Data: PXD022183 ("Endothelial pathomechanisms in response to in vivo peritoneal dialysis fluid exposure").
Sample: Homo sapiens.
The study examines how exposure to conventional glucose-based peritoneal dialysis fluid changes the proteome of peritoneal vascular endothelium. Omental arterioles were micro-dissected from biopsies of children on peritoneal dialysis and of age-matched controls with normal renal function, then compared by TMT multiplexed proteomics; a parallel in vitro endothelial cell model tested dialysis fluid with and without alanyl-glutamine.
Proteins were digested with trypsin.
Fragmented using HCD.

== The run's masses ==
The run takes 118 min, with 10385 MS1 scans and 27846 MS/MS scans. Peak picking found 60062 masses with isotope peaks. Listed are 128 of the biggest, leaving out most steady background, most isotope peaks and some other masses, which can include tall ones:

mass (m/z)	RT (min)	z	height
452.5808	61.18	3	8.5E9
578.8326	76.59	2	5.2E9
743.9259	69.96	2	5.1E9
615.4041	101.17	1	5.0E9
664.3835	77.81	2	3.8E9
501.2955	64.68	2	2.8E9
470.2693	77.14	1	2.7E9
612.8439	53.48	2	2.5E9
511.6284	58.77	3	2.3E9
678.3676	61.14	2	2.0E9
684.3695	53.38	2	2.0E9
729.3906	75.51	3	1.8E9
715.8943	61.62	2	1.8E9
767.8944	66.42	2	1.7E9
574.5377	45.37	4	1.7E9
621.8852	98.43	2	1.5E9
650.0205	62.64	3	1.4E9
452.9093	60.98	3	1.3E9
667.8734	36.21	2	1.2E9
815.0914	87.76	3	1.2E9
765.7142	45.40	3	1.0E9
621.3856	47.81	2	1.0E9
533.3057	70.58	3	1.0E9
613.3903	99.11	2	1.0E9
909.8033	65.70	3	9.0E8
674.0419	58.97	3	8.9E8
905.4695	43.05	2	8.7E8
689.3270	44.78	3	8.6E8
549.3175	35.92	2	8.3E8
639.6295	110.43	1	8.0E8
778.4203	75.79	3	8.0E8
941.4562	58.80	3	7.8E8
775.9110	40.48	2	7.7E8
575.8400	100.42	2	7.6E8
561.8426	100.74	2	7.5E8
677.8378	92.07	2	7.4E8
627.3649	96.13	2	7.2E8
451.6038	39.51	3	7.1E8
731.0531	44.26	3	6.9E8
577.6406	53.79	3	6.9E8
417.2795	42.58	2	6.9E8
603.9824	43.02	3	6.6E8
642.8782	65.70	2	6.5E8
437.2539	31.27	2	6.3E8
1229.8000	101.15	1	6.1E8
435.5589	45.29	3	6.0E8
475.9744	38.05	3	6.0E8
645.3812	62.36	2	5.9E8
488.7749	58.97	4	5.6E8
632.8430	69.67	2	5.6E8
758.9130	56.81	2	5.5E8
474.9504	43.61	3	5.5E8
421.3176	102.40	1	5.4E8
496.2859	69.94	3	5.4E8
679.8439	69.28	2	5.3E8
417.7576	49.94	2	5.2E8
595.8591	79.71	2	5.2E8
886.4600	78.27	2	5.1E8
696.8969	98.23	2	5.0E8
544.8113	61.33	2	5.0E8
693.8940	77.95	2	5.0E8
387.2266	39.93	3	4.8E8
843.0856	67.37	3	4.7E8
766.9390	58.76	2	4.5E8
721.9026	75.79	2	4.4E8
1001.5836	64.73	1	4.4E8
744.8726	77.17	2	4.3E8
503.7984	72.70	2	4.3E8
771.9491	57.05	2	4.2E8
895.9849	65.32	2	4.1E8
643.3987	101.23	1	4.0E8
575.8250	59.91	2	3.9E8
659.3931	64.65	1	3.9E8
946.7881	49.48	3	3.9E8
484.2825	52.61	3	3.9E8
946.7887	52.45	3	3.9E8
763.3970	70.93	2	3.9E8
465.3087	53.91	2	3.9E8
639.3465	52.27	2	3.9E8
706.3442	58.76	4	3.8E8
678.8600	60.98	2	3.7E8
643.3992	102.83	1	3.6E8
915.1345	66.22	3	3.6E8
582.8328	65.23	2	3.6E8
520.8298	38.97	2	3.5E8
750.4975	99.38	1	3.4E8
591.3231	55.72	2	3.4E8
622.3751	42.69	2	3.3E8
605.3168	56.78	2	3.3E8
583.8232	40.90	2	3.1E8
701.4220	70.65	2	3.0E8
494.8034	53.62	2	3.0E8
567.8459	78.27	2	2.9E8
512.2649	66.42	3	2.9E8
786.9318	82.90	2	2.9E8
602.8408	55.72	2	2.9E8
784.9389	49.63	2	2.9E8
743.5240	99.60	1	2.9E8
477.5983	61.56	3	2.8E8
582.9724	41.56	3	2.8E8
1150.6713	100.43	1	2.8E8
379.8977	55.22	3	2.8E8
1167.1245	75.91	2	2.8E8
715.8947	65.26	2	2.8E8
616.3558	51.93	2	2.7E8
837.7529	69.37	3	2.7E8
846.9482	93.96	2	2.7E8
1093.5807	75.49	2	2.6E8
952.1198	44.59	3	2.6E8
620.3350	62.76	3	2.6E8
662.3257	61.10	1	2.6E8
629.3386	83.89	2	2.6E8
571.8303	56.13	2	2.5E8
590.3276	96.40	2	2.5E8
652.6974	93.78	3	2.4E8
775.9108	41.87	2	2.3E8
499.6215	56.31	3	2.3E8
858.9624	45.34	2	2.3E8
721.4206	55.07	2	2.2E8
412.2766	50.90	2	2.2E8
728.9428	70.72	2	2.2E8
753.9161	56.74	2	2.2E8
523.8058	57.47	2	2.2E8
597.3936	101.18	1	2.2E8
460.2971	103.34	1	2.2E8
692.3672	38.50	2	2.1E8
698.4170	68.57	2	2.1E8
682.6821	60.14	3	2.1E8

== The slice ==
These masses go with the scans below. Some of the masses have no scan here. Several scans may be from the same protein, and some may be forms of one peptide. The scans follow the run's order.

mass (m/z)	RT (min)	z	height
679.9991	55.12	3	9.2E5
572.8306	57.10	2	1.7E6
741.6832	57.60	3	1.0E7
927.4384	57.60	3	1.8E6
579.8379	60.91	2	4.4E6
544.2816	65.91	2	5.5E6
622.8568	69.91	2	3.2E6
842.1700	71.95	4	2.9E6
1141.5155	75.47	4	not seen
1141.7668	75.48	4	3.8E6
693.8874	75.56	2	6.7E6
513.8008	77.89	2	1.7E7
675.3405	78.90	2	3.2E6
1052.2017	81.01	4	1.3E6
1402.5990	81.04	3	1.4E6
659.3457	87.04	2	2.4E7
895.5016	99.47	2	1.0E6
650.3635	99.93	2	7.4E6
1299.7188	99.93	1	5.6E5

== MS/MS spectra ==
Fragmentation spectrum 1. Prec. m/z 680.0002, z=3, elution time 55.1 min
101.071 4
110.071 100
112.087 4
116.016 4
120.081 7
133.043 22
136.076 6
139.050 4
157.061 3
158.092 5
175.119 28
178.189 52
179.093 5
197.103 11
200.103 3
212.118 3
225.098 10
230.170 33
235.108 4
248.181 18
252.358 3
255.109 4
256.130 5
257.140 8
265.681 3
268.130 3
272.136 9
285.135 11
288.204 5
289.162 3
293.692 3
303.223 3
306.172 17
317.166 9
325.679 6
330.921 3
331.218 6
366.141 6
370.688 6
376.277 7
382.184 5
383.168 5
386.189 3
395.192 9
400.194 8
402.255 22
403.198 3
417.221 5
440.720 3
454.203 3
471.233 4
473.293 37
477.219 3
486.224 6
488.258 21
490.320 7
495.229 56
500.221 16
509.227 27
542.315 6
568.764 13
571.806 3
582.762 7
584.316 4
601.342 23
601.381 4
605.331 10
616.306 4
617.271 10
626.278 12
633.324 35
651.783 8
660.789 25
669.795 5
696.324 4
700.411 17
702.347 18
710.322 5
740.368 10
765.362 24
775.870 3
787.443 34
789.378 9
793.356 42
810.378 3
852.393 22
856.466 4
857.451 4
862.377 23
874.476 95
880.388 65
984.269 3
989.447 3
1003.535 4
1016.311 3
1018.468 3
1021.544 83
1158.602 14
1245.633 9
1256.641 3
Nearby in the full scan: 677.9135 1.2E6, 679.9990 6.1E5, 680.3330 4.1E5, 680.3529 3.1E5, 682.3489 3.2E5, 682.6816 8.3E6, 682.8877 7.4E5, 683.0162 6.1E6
Marked peaks: 101.071 -> imm. Q, 110.071 -> imm. H, 112.087 -> imm. R-NH3, 120.081 -> imm. F, 133.043 -> imm. C(cam), 158.092 -> y1-NH3, 175.119 -> y1, 197.103 -> internal-SH-CO, 200.103 -> internal-AQ, 225.098 -> internal-SH, 230.170 -> intact tag, 235.108 -> internal-FS, 257.140 -> internal-HF-CO, 272.136 -> y2-NH3, 285.135 -> internal-HF, 289.162 -> y2, 303.223 -> a1, 331.218 -> b1, 400.194 -> y3-NH3, 402.255 -> b2, 417.221 -> y3, 471.233 -> y4-NH3, 473.293 -> b3, 488.258 -> y4, 500.221 -> b7-H2O++, 509.227 -> b7++, 582.762 -> b8++, 584.316 -> y5-NH3, 601.342 -> y5, 605.331 -> a4, 617.271 -> b9-H2O++, 626.278 -> b9++, 633.324 -> b4, 660.789 -> b10-H2O++, 669.795 -> b10++, 700.411 -> y6, 710.322 -> b11-H2O++, 765.362 -> a5, 775.870 -> b12++, 787.443 -> y7, 793.356 -> b5, 852.393 -> a6, 856.466 -> y8-H2O, 857.451 -> y8-NH3, 862.377 -> b6-H2O, 874.476 -> y8, 880.388 -> b6, 1003.535 -> y9-H2O, 1021.544 -> y9, 1158.602 -> y10, 1245.633 -> y11
Best match: [TMT6plex]-TAAC[Carbamidomethyl]C[Carbamidomethyl]SHFSSVLAQNR 99%
From: Ribonuclease inhibitor (RNH1, P13489)

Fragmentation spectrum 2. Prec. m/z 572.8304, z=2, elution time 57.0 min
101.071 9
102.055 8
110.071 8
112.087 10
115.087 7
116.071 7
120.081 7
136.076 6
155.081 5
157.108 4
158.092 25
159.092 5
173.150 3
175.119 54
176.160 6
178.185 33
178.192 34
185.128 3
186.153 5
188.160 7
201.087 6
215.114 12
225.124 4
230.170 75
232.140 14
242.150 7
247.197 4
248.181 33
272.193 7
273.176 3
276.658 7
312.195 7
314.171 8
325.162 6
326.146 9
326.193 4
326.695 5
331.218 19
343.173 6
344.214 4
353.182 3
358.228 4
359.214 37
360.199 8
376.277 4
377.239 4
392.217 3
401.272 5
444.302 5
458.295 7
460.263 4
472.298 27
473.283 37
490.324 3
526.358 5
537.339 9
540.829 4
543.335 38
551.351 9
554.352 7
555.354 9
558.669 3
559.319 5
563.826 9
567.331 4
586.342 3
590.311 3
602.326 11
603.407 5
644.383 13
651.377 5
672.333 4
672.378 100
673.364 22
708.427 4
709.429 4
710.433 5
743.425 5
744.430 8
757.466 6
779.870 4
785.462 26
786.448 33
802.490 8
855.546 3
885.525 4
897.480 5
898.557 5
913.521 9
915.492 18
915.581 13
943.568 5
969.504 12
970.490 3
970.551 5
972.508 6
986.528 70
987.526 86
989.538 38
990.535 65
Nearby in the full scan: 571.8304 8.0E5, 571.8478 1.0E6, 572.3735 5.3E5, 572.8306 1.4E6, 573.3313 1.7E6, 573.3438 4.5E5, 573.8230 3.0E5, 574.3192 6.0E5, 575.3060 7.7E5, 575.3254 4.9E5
Marked peaks: 101.071 -> imm. Q, 102.055 -> imm. E, 112.087 -> imm. R-NH3, 157.108 -> y1-H2O, 158.092 -> y1-NH3, 175.119 -> y1, 215.114 -> y2-NH3, 230.170 -> intact tag, 232.140 -> y2, 314.171 -> internal-LAE, 331.218 -> a1, 343.173 -> y3-NH3, 359.214 -> b1, 360.199 -> y3, 444.302 -> a2, 472.298 -> b2, 473.283 -> y4, 543.335 -> b3, 563.826 -> precursor-H2O++, 602.326 -> y5, 644.383 -> a4, 672.378 -> b4, 673.364 -> y6, 757.466 -> a5, 785.462 -> b5, 786.448 -> y7, 885.525 -> a6, 913.521 -> b6, 970.551 -> b7
Best match: [TMT6plex]-ELAELQGR 99%
From: Rootletin (CROCC, Q5TZA2)

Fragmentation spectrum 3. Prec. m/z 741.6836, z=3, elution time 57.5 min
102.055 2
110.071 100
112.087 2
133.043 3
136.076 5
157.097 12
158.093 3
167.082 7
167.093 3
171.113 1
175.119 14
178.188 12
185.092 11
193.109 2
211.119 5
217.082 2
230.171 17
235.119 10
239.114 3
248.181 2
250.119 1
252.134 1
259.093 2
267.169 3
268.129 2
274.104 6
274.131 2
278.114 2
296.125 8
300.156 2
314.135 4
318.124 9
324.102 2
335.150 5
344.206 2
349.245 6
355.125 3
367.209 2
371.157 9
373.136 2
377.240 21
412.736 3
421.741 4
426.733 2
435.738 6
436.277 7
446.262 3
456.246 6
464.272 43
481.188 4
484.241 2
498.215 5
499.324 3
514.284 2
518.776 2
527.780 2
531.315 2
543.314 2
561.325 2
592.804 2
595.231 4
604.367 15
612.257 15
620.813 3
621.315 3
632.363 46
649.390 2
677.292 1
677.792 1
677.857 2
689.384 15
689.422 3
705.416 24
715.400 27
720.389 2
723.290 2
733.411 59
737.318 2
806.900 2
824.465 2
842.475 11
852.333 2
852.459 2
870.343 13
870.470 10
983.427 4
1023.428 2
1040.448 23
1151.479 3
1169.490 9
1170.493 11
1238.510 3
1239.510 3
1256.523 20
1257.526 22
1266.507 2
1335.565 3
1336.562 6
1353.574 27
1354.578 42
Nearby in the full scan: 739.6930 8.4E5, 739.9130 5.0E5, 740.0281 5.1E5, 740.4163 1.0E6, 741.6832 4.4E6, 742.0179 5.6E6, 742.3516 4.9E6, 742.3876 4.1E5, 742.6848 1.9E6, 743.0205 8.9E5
Marked peaks: 102.055 -> imm. E, 110.071 -> imm. H, 112.087 -> imm. R-NH3, 133.043 -> imm. C(cam), 136.076 -> imm. Y, 157.097 -> internal-SP-CO, 158.093 -> y1-NH3, 167.082 -> internal-SP-H2O, 171.113 -> internal-GL, 175.119 -> y1, 185.092 -> internal-SP, 211.119 -> internal-TH-CO, 217.082 -> internal-SE, 230.171 -> intact tag, 235.119 -> internal-HP, 239.114 -> internal-TH, 250.119 -> internal-NY-CO, 259.093 -> internal-EE, 274.104 -> internal-SEG, 278.114 -> internal-NY, 296.125 -> internal-PSE-H2O, 300.156 -> internal-EGL, 314.135 -> internal-PSE, 318.124 -> y2-NH3, 324.102 -> internal-YC[Carbamidomethyl], 335.150 -> y2, 349.245 -> a1, 355.125 -> internal-EEN-H2O, 371.157 -> y5++, 373.136 -> internal-EEN, 377.240 -> b1, 426.733 -> b6-H2O++, 435.738 -> b6++, 436.277 -> a2, 446.262 -> b2-H2O, 464.272 -> b2, 481.188 -> y3-NH3, 484.241 -> internal-PSEGL, 498.215 -> y3, 518.776 -> b8-H2O++, 527.780 -> b8++, 543.314 -> b3-H2O, 561.325 -> b3, 595.231 -> y4-NH3, 604.367 -> a4, 612.257 -> y4, 620.813 -> b10++, 621.315 -> b10++ isotope, 632.363 -> b4, 677.292 -> y11++, 677.792 -> y11++ isotope, 705.416 -> a5, 715.400 -> b5-H2O, 723.290 -> y5-H2O, 733.411 -> b5, 842.475 -> a6, 852.333 -> y6-H2O, 852.459 -> b6-H2O, 870.343 -> y6, 870.470 -> b6, 983.427 -> y7, 1023.428 -> y8-NH3, 1040.448 -> y8, 1151.479 -> y9-H2O, 1169.490 -> y9, 1170.493 -> y9 isotope, 1238.510 -> y10-H2O, 1239.510 -> y10-H2O isotope, 1256.523 -> y10, 1257.526 -> y10 isotope, 1335.565 -> y11-H2O, 1353.574 -> y11, 1354.578 -> y11 isotope
Best match: [TMT6plex]-FSPATHPSEGLEENYC[Carbamidomethyl]R 99%
From: Plasminogen (PLG, P00747)

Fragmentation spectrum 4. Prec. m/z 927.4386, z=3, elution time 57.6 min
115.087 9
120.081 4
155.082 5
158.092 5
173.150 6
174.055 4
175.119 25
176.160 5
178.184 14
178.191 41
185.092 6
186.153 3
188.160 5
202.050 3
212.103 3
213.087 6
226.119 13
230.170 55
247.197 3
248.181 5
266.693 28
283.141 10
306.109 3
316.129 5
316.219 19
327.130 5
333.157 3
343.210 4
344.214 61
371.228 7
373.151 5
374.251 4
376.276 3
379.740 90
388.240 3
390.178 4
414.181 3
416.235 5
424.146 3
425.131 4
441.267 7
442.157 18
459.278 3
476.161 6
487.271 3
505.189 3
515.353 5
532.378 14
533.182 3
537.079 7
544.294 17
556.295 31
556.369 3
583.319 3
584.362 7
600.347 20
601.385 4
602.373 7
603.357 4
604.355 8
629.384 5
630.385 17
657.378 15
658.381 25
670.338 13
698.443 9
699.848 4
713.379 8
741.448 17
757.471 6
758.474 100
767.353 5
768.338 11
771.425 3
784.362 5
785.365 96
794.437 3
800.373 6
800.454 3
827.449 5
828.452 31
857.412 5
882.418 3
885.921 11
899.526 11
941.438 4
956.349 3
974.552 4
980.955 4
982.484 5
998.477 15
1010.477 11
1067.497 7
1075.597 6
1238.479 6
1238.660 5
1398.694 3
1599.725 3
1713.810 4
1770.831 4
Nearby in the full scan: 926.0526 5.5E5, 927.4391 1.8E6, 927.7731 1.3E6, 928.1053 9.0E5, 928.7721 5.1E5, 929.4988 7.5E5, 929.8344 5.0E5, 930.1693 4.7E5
Marked peaks: 155.082 -> internal-GP, 158.092 -> y1-NH3, 175.119 -> y1, 185.092 -> internal-PD-CO, 213.087 -> internal-PD, 226.119 -> internal-PQ, 230.170 -> intact tag, 266.693 -> y2++, 283.141 -> internal-PQG, 316.129 -> internal-PW[Dioxidation], 316.219 -> a1, 327.130 -> internal-PDN, 344.214 -> b1, 371.228 -> y4-NH3++, 373.151 -> internal-GPW[Dioxidation], 379.740 -> y4++, 441.267 -> b2, 442.157 -> internal-PDND, 476.161 -> internal-PW[Dioxidation]C[Carbamidomethyl], 515.353 -> y2-NH3, 532.378 -> y2, 533.182 -> internal-GPW[Dioxidation]C[Carbamidomethyl], 556.295 -> b3, 584.362 -> internal-PEK[TMT6plex], 670.338 -> b4, 699.848 -> y9++, 741.448 -> y4-NH3, 758.474 -> y4, 767.353 -> b5-H2O, 768.338 -> b5-NH3, 785.365 -> b5, 800.373 -> y10-NH3++, 857.412 -> y11++, 882.418 -> b6, 885.921 -> y12++, 941.438 -> y13-NH3++, 974.552 -> y6, 982.484 -> a7, 998.477 -> y14++, 1010.477 -> b7, 1067.497 -> b8, 1075.597 -> y7, 1238.660 -> y8, 1398.694 -> y9, 1599.725 -> y10-NH3, 1713.810 -> y11, 1770.831 -> y12
Best match: [TMT6plex]-NPDNDPQGPW[Dioxidation]C[Carbamidomethyl]YTTDPEK[TMT6plex]R 90%
From: Plasminogen (PLG, P00747)

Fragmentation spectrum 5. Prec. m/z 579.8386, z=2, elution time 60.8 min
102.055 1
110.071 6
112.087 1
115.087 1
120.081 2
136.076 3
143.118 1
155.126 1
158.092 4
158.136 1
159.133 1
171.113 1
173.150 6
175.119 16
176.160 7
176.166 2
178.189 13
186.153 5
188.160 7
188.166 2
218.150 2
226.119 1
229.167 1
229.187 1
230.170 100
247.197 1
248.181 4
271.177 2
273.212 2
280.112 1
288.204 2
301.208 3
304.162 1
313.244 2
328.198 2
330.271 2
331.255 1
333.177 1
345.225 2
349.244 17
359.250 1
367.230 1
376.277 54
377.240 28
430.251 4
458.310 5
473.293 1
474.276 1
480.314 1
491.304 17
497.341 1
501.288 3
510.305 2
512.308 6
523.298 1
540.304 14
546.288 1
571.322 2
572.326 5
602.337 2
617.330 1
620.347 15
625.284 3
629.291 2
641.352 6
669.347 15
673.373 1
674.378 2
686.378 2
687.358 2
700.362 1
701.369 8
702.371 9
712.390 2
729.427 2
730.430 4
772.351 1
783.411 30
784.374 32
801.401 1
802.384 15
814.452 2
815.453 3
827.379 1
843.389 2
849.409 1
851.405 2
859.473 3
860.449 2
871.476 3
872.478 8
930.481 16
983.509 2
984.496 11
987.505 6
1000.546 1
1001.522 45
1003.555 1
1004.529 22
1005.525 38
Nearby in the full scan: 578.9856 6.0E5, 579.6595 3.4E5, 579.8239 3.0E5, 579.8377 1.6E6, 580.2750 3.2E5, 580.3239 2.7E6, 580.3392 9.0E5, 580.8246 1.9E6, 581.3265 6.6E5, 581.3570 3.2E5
Marked peaks: 102.055 -> imm. E, 112.087 -> imm. R-NH3, 158.092 -> y1-NH3, 175.119 -> y1, 230.170 -> intact tag, 271.177 -> y2-NH3, 273.212 -> a1, 288.204 -> y2, 301.208 -> b1, 328.198 -> y3-NH3, 345.225 -> y3, 430.251 -> b2, 458.310 -> y4, 473.293 -> a3, 501.288 -> b3, 571.322 -> precursor-NH3++, 572.326 -> b4, 673.373 -> a5, 701.369 -> b5, 729.427 -> y7, 814.452 -> b6, 871.476 -> b7
Best match: [TMT6plex]-AEAAELGLR 90%
From: Rootletin (CROCC, Q5TZA2)

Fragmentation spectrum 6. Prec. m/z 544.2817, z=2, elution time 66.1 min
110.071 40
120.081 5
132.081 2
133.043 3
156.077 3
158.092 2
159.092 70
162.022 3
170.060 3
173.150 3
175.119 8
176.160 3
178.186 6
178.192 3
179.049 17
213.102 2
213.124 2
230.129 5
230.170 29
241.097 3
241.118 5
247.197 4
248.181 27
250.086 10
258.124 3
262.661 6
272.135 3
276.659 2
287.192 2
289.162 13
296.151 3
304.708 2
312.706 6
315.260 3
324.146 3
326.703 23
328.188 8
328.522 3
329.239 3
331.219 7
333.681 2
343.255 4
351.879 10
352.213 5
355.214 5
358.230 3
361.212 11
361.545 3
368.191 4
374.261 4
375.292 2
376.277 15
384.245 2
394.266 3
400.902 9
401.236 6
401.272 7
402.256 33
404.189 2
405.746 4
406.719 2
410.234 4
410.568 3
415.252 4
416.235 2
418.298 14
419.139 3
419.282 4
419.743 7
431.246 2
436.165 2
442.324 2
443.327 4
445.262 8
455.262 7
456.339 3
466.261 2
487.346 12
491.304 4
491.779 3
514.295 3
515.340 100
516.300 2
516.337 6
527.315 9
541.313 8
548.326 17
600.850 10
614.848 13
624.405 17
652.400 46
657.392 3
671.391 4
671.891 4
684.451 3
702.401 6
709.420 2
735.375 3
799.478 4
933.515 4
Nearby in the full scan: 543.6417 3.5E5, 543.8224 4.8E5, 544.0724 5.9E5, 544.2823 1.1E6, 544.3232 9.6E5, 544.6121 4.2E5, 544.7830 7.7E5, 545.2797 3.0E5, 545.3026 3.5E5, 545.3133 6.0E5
Marked peaks: 110.071 -> imm. H, 133.043 -> imm. C(cam), 159.092 -> imm. W, 179.049 -> y1, 230.129 -> internal-WA-CO, 230.170 -> intact tag, 250.086 -> y2, 258.124 -> internal-WA, 296.151 -> internal-HW-CO, 324.146 -> internal-HW, 326.703 -> b4++, 331.219 -> b1, 374.261 -> a2, 384.245 -> b2-H2O, 402.256 -> b2, 419.743 -> b5++, 436.165 -> y3, 455.262 -> b6++, 487.346 -> a3, 515.340 -> b3, 624.405 -> a4, 652.400 -> b4
Best match: [TMT6plex]-TALHWAC[Carbamidomethyl] 95%
From: 26S proteasome non-ATPase regulatory subunit 10 (PSMD10, O75832) (or a close relative)

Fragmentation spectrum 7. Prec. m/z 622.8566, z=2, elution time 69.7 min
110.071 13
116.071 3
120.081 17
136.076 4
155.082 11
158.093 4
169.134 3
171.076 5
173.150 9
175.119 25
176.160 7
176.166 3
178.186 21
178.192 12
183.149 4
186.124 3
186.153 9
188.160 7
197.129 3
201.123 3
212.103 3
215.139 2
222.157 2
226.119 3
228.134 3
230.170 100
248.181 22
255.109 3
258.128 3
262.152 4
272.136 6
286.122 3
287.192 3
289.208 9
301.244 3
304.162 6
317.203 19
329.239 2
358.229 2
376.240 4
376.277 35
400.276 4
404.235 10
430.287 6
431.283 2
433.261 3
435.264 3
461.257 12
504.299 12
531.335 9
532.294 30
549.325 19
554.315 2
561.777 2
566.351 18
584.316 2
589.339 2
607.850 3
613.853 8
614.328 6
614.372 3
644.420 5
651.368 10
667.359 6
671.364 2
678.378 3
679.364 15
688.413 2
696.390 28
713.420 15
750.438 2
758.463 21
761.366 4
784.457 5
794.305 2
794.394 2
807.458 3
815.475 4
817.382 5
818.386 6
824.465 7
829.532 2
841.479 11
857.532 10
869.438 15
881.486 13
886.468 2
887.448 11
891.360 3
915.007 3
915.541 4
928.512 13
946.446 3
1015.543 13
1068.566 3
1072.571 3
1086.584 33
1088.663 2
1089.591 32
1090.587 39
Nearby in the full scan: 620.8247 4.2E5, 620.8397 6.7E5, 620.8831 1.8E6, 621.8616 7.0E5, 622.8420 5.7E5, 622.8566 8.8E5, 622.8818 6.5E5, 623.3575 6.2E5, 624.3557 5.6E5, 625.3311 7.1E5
Marked peaks: 120.081 -> imm. F, 230.170 -> intact tag, 289.208 -> a1, 317.203 -> b1, 376.240 -> a2, 376.277 -> y1, 404.235 -> b2, 433.261 -> a3, 461.257 -> b3, 504.299 -> a4, 532.294 -> b4, 549.325 -> y2-NH3, 566.351 -> y2, 613.853 -> precursor-H2O++, 651.368 -> a5, 679.364 -> b5, 696.390 -> y3-NH3, 713.420 -> y3, 784.457 -> y4, 841.479 -> y5, 869.438 -> b6, 928.512 -> y6
Best match: [TMT6plex]-SSGAFW[Trp->Kynurenin]K[TMT6plex] 90%
From: Zinc-alpha-2-glycoprotein (AZGP1, P25311)

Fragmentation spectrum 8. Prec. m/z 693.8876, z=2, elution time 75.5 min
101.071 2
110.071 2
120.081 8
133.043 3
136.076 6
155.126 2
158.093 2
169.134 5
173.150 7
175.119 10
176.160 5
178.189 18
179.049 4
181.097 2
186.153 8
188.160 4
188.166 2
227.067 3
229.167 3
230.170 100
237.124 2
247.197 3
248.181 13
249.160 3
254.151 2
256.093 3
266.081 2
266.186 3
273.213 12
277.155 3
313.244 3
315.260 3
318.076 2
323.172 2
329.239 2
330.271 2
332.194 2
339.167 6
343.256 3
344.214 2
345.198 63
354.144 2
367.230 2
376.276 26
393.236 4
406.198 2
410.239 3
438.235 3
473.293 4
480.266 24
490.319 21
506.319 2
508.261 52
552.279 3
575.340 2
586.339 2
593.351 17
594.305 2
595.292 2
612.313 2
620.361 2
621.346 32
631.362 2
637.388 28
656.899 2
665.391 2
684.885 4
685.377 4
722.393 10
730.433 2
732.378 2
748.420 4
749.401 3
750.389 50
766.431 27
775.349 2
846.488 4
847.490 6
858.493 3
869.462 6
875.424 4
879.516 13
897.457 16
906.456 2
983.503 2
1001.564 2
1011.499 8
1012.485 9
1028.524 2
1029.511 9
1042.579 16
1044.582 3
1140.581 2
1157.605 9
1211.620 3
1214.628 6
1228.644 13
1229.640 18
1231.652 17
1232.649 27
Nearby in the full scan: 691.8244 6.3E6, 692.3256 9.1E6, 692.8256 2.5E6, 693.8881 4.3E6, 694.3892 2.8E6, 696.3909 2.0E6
Marked peaks: 120.081 -> imm. F, 136.076 -> imm. Y, 230.170 -> intact tag, 249.160 -> internal-YI-CO, 277.155 -> internal-YI, 345.198 -> b1, 376.276 -> y1, 406.198 -> internal-YIE, 473.293 -> y2-NH3, 480.266 -> a2, 490.319 -> y2, 508.261 -> b2, 593.351 -> a3, 620.361 -> y3-NH3, 621.346 -> b3, 637.388 -> y3, 684.885 -> precursor-H2O++, 685.377 -> precursor-NH3++, 722.393 -> a4, 732.378 -> b4-H2O, 748.420 -> y4-H2O, 749.401 -> y4-NH3, 750.389 -> b4, 766.431 -> y4, 869.462 -> a5, 879.516 -> y5, 897.457 -> b5, 983.503 -> a6, 1011.499 -> b6, 1042.579 -> y6
Best match: [TMT6plex]-DYIEFNK[TMT6plex] 99%
From: Zinc-alpha-2-glycoprotein (AZGP1, P25311)

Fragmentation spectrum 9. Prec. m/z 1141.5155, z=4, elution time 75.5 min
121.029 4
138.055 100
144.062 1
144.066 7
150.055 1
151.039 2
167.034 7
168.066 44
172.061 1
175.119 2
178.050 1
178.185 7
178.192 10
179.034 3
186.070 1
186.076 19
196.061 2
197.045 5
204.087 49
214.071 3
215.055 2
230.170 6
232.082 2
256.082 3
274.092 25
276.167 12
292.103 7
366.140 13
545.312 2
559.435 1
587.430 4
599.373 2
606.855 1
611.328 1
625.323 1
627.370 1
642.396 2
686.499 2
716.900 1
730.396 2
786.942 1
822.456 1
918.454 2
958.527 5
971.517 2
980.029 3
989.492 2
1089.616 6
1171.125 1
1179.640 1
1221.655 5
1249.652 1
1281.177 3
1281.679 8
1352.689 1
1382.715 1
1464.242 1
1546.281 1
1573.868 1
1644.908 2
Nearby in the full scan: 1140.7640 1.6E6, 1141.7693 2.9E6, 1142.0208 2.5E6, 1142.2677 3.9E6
Marked peaks: 138.055 -> ox HexNAc fragment, 144.066 -> ox HexNAc fragment, 168.066 -> ox HexNAc-2H2O, 175.119 -> y1, 186.076 -> ox HexNAc-H2O, 204.087 -> ox HexNAc, 230.170 -> intact tag, 274.092 -> ox NeuAc-H2O, 276.167 -> y2, 292.103 -> ox NeuAc, 366.140 -> ox HexHexNAc, 545.312 -> b5++, 559.435 -> a1, 587.430 -> b1, 625.323 -> b6++, 686.499 -> b2, 730.396 -> b8++, 786.942 -> b9++, 822.456 -> b10++, 1089.616 -> b5, 1179.640 -> Y0++, 1221.655 -> a6, 1249.652 -> b6, 1281.177 -> Y1++, 1281.679 -> Y1++ isotope, 1382.715 -> Y2++
Best match: [TMT6plex]-K[TMT6plex]VC[Carbamidomethyl]QDC[Carbamidomethyl]PLLAPLN[Glycan:HexNAc4Hex5NeuAc2]DTR 90%
From: Alpha-2-HS-glycoprotein (AHSG, P02765)

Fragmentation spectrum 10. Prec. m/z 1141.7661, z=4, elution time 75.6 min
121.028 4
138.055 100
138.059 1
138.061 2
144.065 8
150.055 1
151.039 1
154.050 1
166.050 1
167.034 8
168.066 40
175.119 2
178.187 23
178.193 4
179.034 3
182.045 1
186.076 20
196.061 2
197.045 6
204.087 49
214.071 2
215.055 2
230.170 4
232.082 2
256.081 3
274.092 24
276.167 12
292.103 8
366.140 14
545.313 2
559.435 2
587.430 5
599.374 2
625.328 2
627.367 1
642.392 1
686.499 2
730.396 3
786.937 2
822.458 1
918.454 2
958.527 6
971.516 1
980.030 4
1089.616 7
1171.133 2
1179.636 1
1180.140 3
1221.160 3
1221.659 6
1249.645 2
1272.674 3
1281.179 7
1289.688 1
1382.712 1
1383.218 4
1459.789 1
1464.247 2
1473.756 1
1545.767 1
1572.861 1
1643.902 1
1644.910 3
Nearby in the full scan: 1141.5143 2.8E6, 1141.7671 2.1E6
Marked peaks: 138.055 -> ox HexNAc fragment, 144.065 -> ox HexNAc fragment, 168.066 -> ox HexNAc-2H2O, 175.119 -> y1, 186.076 -> ox HexNAc-H2O, 204.087 -> ox HexNAc, 230.170 -> intact tag, 274.092 -> ox NeuAc-H2O, 276.167 -> y2, 292.103 -> ox NeuAc, 366.140 -> ox HexHexNAc, 545.313 -> b5++, 559.435 -> a1, 587.430 -> b1, 625.328 -> b6++, 686.499 -> b2, 730.396 -> b8++, 786.937 -> b9++, 822.458 -> b10++, 1089.616 -> b5, 1179.636 -> Y0++, 1180.140 -> Y0++ isotope, 1221.659 -> a6, 1249.645 -> b6, 1281.179 -> Y1++, 1382.712 -> Y2++, 1383.218 -> Y2++ isotope, 1459.789 -> b8, 1572.861 -> b9, 1643.902 -> b10, 1644.910 -> b10 isotope
Best match: [TMT6plex]-K[TMT6plex]VC[Carbamidomethyl]QDC[Carbamidomethyl]PLLAPLN[Glycan:HexNAc4Hex5NeuAc2]DTR via the M+1 peak 90%
From: Alpha-2-HS-glycoprotein (AHSG, P02765)

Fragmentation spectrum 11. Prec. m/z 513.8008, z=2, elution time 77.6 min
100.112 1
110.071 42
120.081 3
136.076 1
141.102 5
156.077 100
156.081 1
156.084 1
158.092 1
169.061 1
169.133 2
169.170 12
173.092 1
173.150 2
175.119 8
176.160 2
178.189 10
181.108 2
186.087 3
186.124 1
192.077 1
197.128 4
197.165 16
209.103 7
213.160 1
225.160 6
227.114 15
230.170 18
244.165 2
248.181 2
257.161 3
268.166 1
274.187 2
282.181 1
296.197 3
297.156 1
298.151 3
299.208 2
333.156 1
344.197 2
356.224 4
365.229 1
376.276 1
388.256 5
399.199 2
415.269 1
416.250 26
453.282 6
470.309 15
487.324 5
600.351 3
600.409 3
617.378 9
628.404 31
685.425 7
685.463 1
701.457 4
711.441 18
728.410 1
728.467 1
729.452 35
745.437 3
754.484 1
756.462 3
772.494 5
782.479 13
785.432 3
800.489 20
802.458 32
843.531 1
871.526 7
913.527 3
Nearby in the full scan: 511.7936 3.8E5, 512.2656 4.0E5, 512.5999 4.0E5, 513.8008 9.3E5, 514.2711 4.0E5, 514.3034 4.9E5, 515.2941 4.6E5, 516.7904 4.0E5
Marked peaks: 110.071 -> imm. H, 156.077 -> y1, 173.092 -> internal-TA, 209.103 -> y2-H2O, 213.160 -> internal-VL, 227.114 -> y2, 230.170 -> intact tag, 298.151 -> y3, 388.256 -> a1, 399.199 -> y4, 416.250 -> b1, 487.324 -> a2, 600.409 -> a3, 628.404 -> b3, 701.457 -> a4, 711.441 -> b4-H2O, 729.452 -> b4, 772.494 -> a5, 782.479 -> b5-H2O, 800.489 -> b5, 843.531 -> a6, 871.526 -> b6
Best match: [TMT6plex]-WVLTAAH 90%
From: Plasminogen (PLG, P00747) (or a close relative)

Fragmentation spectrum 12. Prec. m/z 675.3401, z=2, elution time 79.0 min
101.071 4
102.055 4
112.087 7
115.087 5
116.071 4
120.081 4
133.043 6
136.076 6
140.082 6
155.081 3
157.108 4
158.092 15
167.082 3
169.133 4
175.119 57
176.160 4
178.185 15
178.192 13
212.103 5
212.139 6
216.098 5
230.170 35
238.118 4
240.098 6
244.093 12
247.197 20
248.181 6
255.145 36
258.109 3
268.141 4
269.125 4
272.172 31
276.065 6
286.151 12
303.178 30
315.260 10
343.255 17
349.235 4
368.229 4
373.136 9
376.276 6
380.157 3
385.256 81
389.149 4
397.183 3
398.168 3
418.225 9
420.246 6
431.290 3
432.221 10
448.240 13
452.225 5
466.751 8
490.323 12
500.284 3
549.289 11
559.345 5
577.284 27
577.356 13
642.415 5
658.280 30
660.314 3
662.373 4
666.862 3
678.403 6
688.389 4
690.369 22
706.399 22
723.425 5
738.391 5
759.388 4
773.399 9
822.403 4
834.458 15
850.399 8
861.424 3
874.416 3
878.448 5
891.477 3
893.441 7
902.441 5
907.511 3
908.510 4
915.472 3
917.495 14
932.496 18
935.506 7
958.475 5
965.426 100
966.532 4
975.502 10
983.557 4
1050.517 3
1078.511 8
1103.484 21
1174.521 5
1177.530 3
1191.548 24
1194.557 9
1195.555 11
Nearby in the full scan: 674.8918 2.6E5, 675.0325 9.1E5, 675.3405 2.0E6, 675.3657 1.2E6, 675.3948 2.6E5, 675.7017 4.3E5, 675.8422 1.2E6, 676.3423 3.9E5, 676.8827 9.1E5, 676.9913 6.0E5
Marked peaks: 102.055 -> imm. E, 112.087 -> imm. R-NH3, 133.043 -> imm. C(cam), 157.108 -> y1-H2O, 158.092 -> y1-NH3, 175.119 -> y1, 230.170 -> intact tag, 255.145 -> y2-NH3, 272.172 -> y2, 276.065 -> internal-C[Carbamidomethyl]D, 368.229 -> y3-NH3, 385.256 -> y3, 389.149 -> internal-LC[Carbamidomethyl]D, 420.246 -> a1, 448.240 -> b1, 500.284 -> y4, 549.289 -> a2, 577.284 -> b2, 660.314 -> y5, 662.373 -> a3, 690.369 -> b3, 773.399 -> y6, 822.403 -> a4, 850.399 -> b4, 902.441 -> y7, 965.426 -> b5, 1050.517 -> a6, 1078.511 -> b6
Best match: [TMT6plex]-W[Dioxidation]ELC[Carbamidomethyl]DIPR 90%
From: Plasminogen (PLG, P00747)

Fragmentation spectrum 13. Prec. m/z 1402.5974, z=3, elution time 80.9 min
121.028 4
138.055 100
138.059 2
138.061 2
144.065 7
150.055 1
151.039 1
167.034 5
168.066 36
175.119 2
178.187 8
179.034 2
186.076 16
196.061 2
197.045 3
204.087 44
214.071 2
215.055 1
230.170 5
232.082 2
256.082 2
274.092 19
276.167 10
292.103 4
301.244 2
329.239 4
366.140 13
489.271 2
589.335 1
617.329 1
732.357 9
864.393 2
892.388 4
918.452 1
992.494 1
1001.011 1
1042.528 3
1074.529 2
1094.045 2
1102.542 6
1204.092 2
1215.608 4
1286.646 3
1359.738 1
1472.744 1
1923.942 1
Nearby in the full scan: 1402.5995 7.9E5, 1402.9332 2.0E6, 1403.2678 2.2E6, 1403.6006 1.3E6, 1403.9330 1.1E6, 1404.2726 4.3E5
Marked peaks: 138.055 -> ox HexNAc fragment, 144.065 -> ox HexNAc fragment, 168.066 -> ox HexNAc-2H2O, 175.119 -> y1, 186.076 -> ox HexNAc-H2O, 204.087 -> ox HexNAc, 230.170 -> intact tag, 274.092 -> ox NeuAc-H2O, 276.167 -> y2, 292.103 -> ox NeuAc, 301.244 -> a1, 329.239 -> b1, 366.140 -> ox HexHexNAc, 489.271 -> b2, 589.335 -> a3, 617.329 -> b3, 732.357 -> b4, 864.393 -> a5, 892.388 -> b5, 1001.011 -> Y0++, 1204.092 -> Y2++, 1215.608 -> b8, 1286.646 -> b9
Best match: [TMT6plex]-VC[Carbamidomethyl]QDC[Carbamidomethyl]PLLAPLN[Glycan:HexNAc4Hex5NeuAc2]DTR 90%
From: Alpha-2-HS-glycoprotein (AHSG, P02765)

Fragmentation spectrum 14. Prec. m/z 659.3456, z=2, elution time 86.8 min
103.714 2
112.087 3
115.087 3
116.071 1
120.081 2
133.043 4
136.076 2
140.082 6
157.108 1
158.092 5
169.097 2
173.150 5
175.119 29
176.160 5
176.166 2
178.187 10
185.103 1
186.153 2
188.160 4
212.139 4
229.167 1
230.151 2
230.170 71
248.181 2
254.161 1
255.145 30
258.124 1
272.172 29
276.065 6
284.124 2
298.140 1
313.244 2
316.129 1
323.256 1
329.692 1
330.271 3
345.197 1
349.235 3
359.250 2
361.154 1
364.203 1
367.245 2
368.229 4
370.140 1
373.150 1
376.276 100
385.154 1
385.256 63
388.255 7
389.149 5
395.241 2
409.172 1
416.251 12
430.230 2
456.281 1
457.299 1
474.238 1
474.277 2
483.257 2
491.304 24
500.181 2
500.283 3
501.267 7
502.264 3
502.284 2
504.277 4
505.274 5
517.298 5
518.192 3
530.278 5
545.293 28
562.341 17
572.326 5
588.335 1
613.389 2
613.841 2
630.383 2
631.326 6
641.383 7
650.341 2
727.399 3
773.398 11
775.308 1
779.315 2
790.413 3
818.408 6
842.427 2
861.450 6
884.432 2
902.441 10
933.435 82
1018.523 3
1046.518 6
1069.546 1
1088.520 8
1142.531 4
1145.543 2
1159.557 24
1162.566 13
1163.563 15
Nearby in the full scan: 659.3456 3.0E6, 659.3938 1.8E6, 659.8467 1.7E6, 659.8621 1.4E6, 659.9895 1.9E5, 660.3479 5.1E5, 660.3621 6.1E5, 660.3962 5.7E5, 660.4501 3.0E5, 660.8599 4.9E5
Compared with scan 12, the neutral mass is about 31.99 Da lighter. The peaks in common include that scan's y1, y2, y3, y4, y6 and y7. Shifted by that mass: scan 12's b1 to 416.251, b2 to 545.293, b4 to 818.408, b5 to 933.435, b6 to 1046.518.
Marked peaks: 112.087 -> imm. R-NH3, 133.043 -> imm. C(cam), 157.108 -> y1-H2O, 158.092 -> y1-NH3, 175.119 -> y1, 230.170 -> intact tag, 254.161 -> y2-H2O, 255.145 -> y2-NH3, 272.172 -> y2, 276.065 -> internal-C[Carbamidomethyl]D, 367.245 -> y3-H2O, 368.229 -> y3-NH3, 385.256 -> y3, 388.255 -> a1, 389.149 -> internal-LC[Carbamidomethyl]D, 416.251 -> b1, 483.257 -> y4-NH3, 500.283 -> y4, 517.298 -> a2, 518.192 -> internal-ELC[Carbamidomethyl]D, 545.293 -> b2, 630.383 -> a3, 650.341 -> precursor-H2O++, 773.398 -> y6, 790.413 -> a4, 818.408 -> b4, 884.432 -> y7-H2O, 902.441 -> y7, 933.435 -> b5, 1018.523 -> a6, 1046.518 -> b6
Best match: [TMT6plex]-WELC[Carbamidomethyl]DIPR 99%
From: Plasminogen (PLG, P00747)

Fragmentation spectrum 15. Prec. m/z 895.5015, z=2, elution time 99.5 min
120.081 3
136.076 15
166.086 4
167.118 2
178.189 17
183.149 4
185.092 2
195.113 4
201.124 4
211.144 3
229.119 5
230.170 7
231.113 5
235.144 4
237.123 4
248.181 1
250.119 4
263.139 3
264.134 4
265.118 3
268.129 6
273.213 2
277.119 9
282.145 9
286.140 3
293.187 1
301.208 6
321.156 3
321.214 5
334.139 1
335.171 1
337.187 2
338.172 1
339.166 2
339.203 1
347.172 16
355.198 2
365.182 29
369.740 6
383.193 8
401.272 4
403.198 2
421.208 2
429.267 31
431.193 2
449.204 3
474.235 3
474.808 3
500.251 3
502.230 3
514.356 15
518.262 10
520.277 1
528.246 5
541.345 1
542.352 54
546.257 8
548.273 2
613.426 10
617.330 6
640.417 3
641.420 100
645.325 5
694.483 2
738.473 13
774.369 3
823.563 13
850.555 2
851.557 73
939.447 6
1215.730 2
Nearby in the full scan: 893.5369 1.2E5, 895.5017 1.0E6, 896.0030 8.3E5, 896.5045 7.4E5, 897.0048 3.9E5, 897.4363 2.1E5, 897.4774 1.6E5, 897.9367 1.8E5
Marked peaks: 120.081 -> imm. F, 136.076 -> imm. Y, 166.086 -> y1, 167.118 -> internal-PP-CO, 183.149 -> internal-PL-CO, 185.092 -> internal-PS, 195.113 -> internal-PP, 201.124 -> internal-VE-CO, 211.144 -> internal-PL, 229.119 -> internal-VE, 230.170 -> intact tag, 235.144 -> internal-YV-CO, 237.123 -> internal-TY-CO, 263.139 -> internal-YV, 264.134 -> internal-PPS-H2O, 265.118 -> internal-TY, 268.129 -> internal-PST-H2O, 273.213 -> a1, 277.119 -> y2-H2O, 282.145 -> internal-PPS, 286.140 -> internal-PST, 301.208 -> b1, 383.193 -> internal-PPST, 401.272 -> a2, 429.267 -> b2, 449.204 -> internal-PSTY, 514.356 -> a3, 542.352 -> b3, 546.257 -> internal-PPSTY, 548.273 -> internal-PSTYV, 613.426 -> a4, 641.420 -> b4, 645.325 -> internal-PPSTYV, 738.473 -> b5, 823.563 -> a6, 851.557 -> b6, 939.447 -> y8, 1215.730 -> b10-H2O
Best match: [TMT6plex]-AQLVPLPPSTYVEF 99%
From: Alpha-2-HS-glycoprotein (AHSG, P02765)

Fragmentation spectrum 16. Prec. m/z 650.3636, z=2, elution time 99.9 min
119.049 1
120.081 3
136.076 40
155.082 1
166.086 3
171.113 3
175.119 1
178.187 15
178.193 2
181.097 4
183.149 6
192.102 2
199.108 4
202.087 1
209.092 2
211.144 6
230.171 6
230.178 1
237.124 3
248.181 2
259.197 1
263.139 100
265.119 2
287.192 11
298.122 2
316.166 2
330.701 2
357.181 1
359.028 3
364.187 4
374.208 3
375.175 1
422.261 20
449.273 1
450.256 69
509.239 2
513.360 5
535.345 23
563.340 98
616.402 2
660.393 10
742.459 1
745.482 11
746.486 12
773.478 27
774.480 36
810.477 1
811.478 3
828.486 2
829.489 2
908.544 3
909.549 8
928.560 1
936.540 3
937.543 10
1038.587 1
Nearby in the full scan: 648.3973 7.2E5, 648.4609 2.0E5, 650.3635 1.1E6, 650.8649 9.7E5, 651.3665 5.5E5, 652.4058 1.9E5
Marked peaks: 120.081 -> imm. F, 136.076 -> imm. Y, 166.086 -> y1, 171.113 -> internal-TP-CO, 181.097 -> internal-TP-H2O, 183.149 -> internal-IP-CO, 199.108 -> internal-TP, 211.144 -> internal-IP, 230.171 -> intact tag, 237.124 -> internal-YT-CO, 259.197 -> a1, 263.139 -> y2, 265.119 -> internal-YT, 287.192 -> b1, 364.187 -> y3, 374.208 -> internal-YIP, 422.261 -> a2, 450.256 -> b2, 509.239 -> y4-H2O, 535.345 -> a3, 563.340 -> b3, 660.393 -> b4, 745.482 -> a5, 773.478 -> b5, 908.544 -> a6, 936.540 -> b6
Best match: [TMT6plex]-GYIPIYTPF 99%
From: Serine--tRNA ligase, cytoplasmic (SARS1, P49591)

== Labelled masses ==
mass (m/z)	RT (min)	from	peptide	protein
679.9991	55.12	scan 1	[TMT6plex]-TAAC[Carbamidomethyl]C[Carbamidomethyl]SHFSSVLAQNR	RNH1
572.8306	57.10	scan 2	[TMT6plex]-ELAELQGR	CROCC
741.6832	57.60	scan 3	[TMT6plex]-FSPATHPSEGLEENYC[Carbamidomethyl]R	PLG
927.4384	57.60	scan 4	[TMT6plex]-NPDNDPQGPW[Dioxidation]C[Carbamidomethyl]YTTDPEK[TMT6plex]R	PLG
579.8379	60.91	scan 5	[TMT6plex]-AEAAELGLR	CROCC
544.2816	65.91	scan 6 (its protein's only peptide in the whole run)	[TMT6plex]-TALHWAC[Carbamidomethyl]	PSMD10 (or a close relative) (rests on one peptide)
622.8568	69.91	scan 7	[TMT6plex]-SSGAFW[Trp->Kynurenin]K[TMT6plex]	AZGP1
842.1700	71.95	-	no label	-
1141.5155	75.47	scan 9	[TMT6plex]-K[TMT6plex]VC[Carbamidomethyl]QDC[Carbamidomethyl]PLLAPLN[Glycan:HexNAc4Hex5NeuAc2]DTR	AHSG
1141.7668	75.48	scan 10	[TMT6plex]-K[TMT6plex]VC[Carbamidomethyl]QDC[Carbamidomethyl]PLLAPLN[Glycan:HexNAc4Hex5NeuAc2]DTR via the M+1 peak	AHSG
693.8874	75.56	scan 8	[TMT6plex]-DYIEFNK[TMT6plex]	AZGP1
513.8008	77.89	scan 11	[TMT6plex]-WVLTAAH	PLG (or a close relative)
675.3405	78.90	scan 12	[TMT6plex]-W[Dioxidation]ELC[Carbamidomethyl]DIPR	PLG
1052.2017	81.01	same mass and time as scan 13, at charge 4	[TMT6plex]-VC[Carbamidomethyl]QDC[Carbamidomethyl]PLLAPLN[Glycan:HexNAc4Hex5NeuAc2]DTR	AHSG
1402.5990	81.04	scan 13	[TMT6plex]-VC[Carbamidomethyl]QDC[Carbamidomethyl]PLLAPLN[Glycan:HexNAc4Hex5NeuAc2]DTR	AHSG
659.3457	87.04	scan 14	[TMT6plex]-WELC[Carbamidomethyl]DIPR	PLG
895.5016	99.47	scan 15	[TMT6plex]-AQLVPLPPSTYVEF	AHSG
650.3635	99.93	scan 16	[TMT6plex]-GYIPIYTPF	SARS1
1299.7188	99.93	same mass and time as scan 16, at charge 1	[TMT6plex]-GYIPIYTPF	SARS1

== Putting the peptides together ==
- Scans 2 and 5: 2 peptides of Rootletin (CROCC, Q5TZA2). These scans cover residues 1302-1309 and 1396-1404 of its 2017 residues.
- Scans 3, 4, 11, 12 and 14: 4 peptides of Plasminogen (PLG, P00747). These scans cover residues 137-172, 254-261 and 616-622 of its 810 residues. 1 of the peptides could also come from a close relative.
- Scans 7 and 8: 2 peptides of Zinc-alpha-2-glycoprotein (AZGP1, P25311). These scans cover residues 130-136 and 143-149 of its 298 residues.
- Scans 9, 10, 13 and 15: 3 peptides of Alpha-2-HS-glycoprotein (AHSG, P02765). These scans cover residues 144-159 and 188-201 of its 367 residues.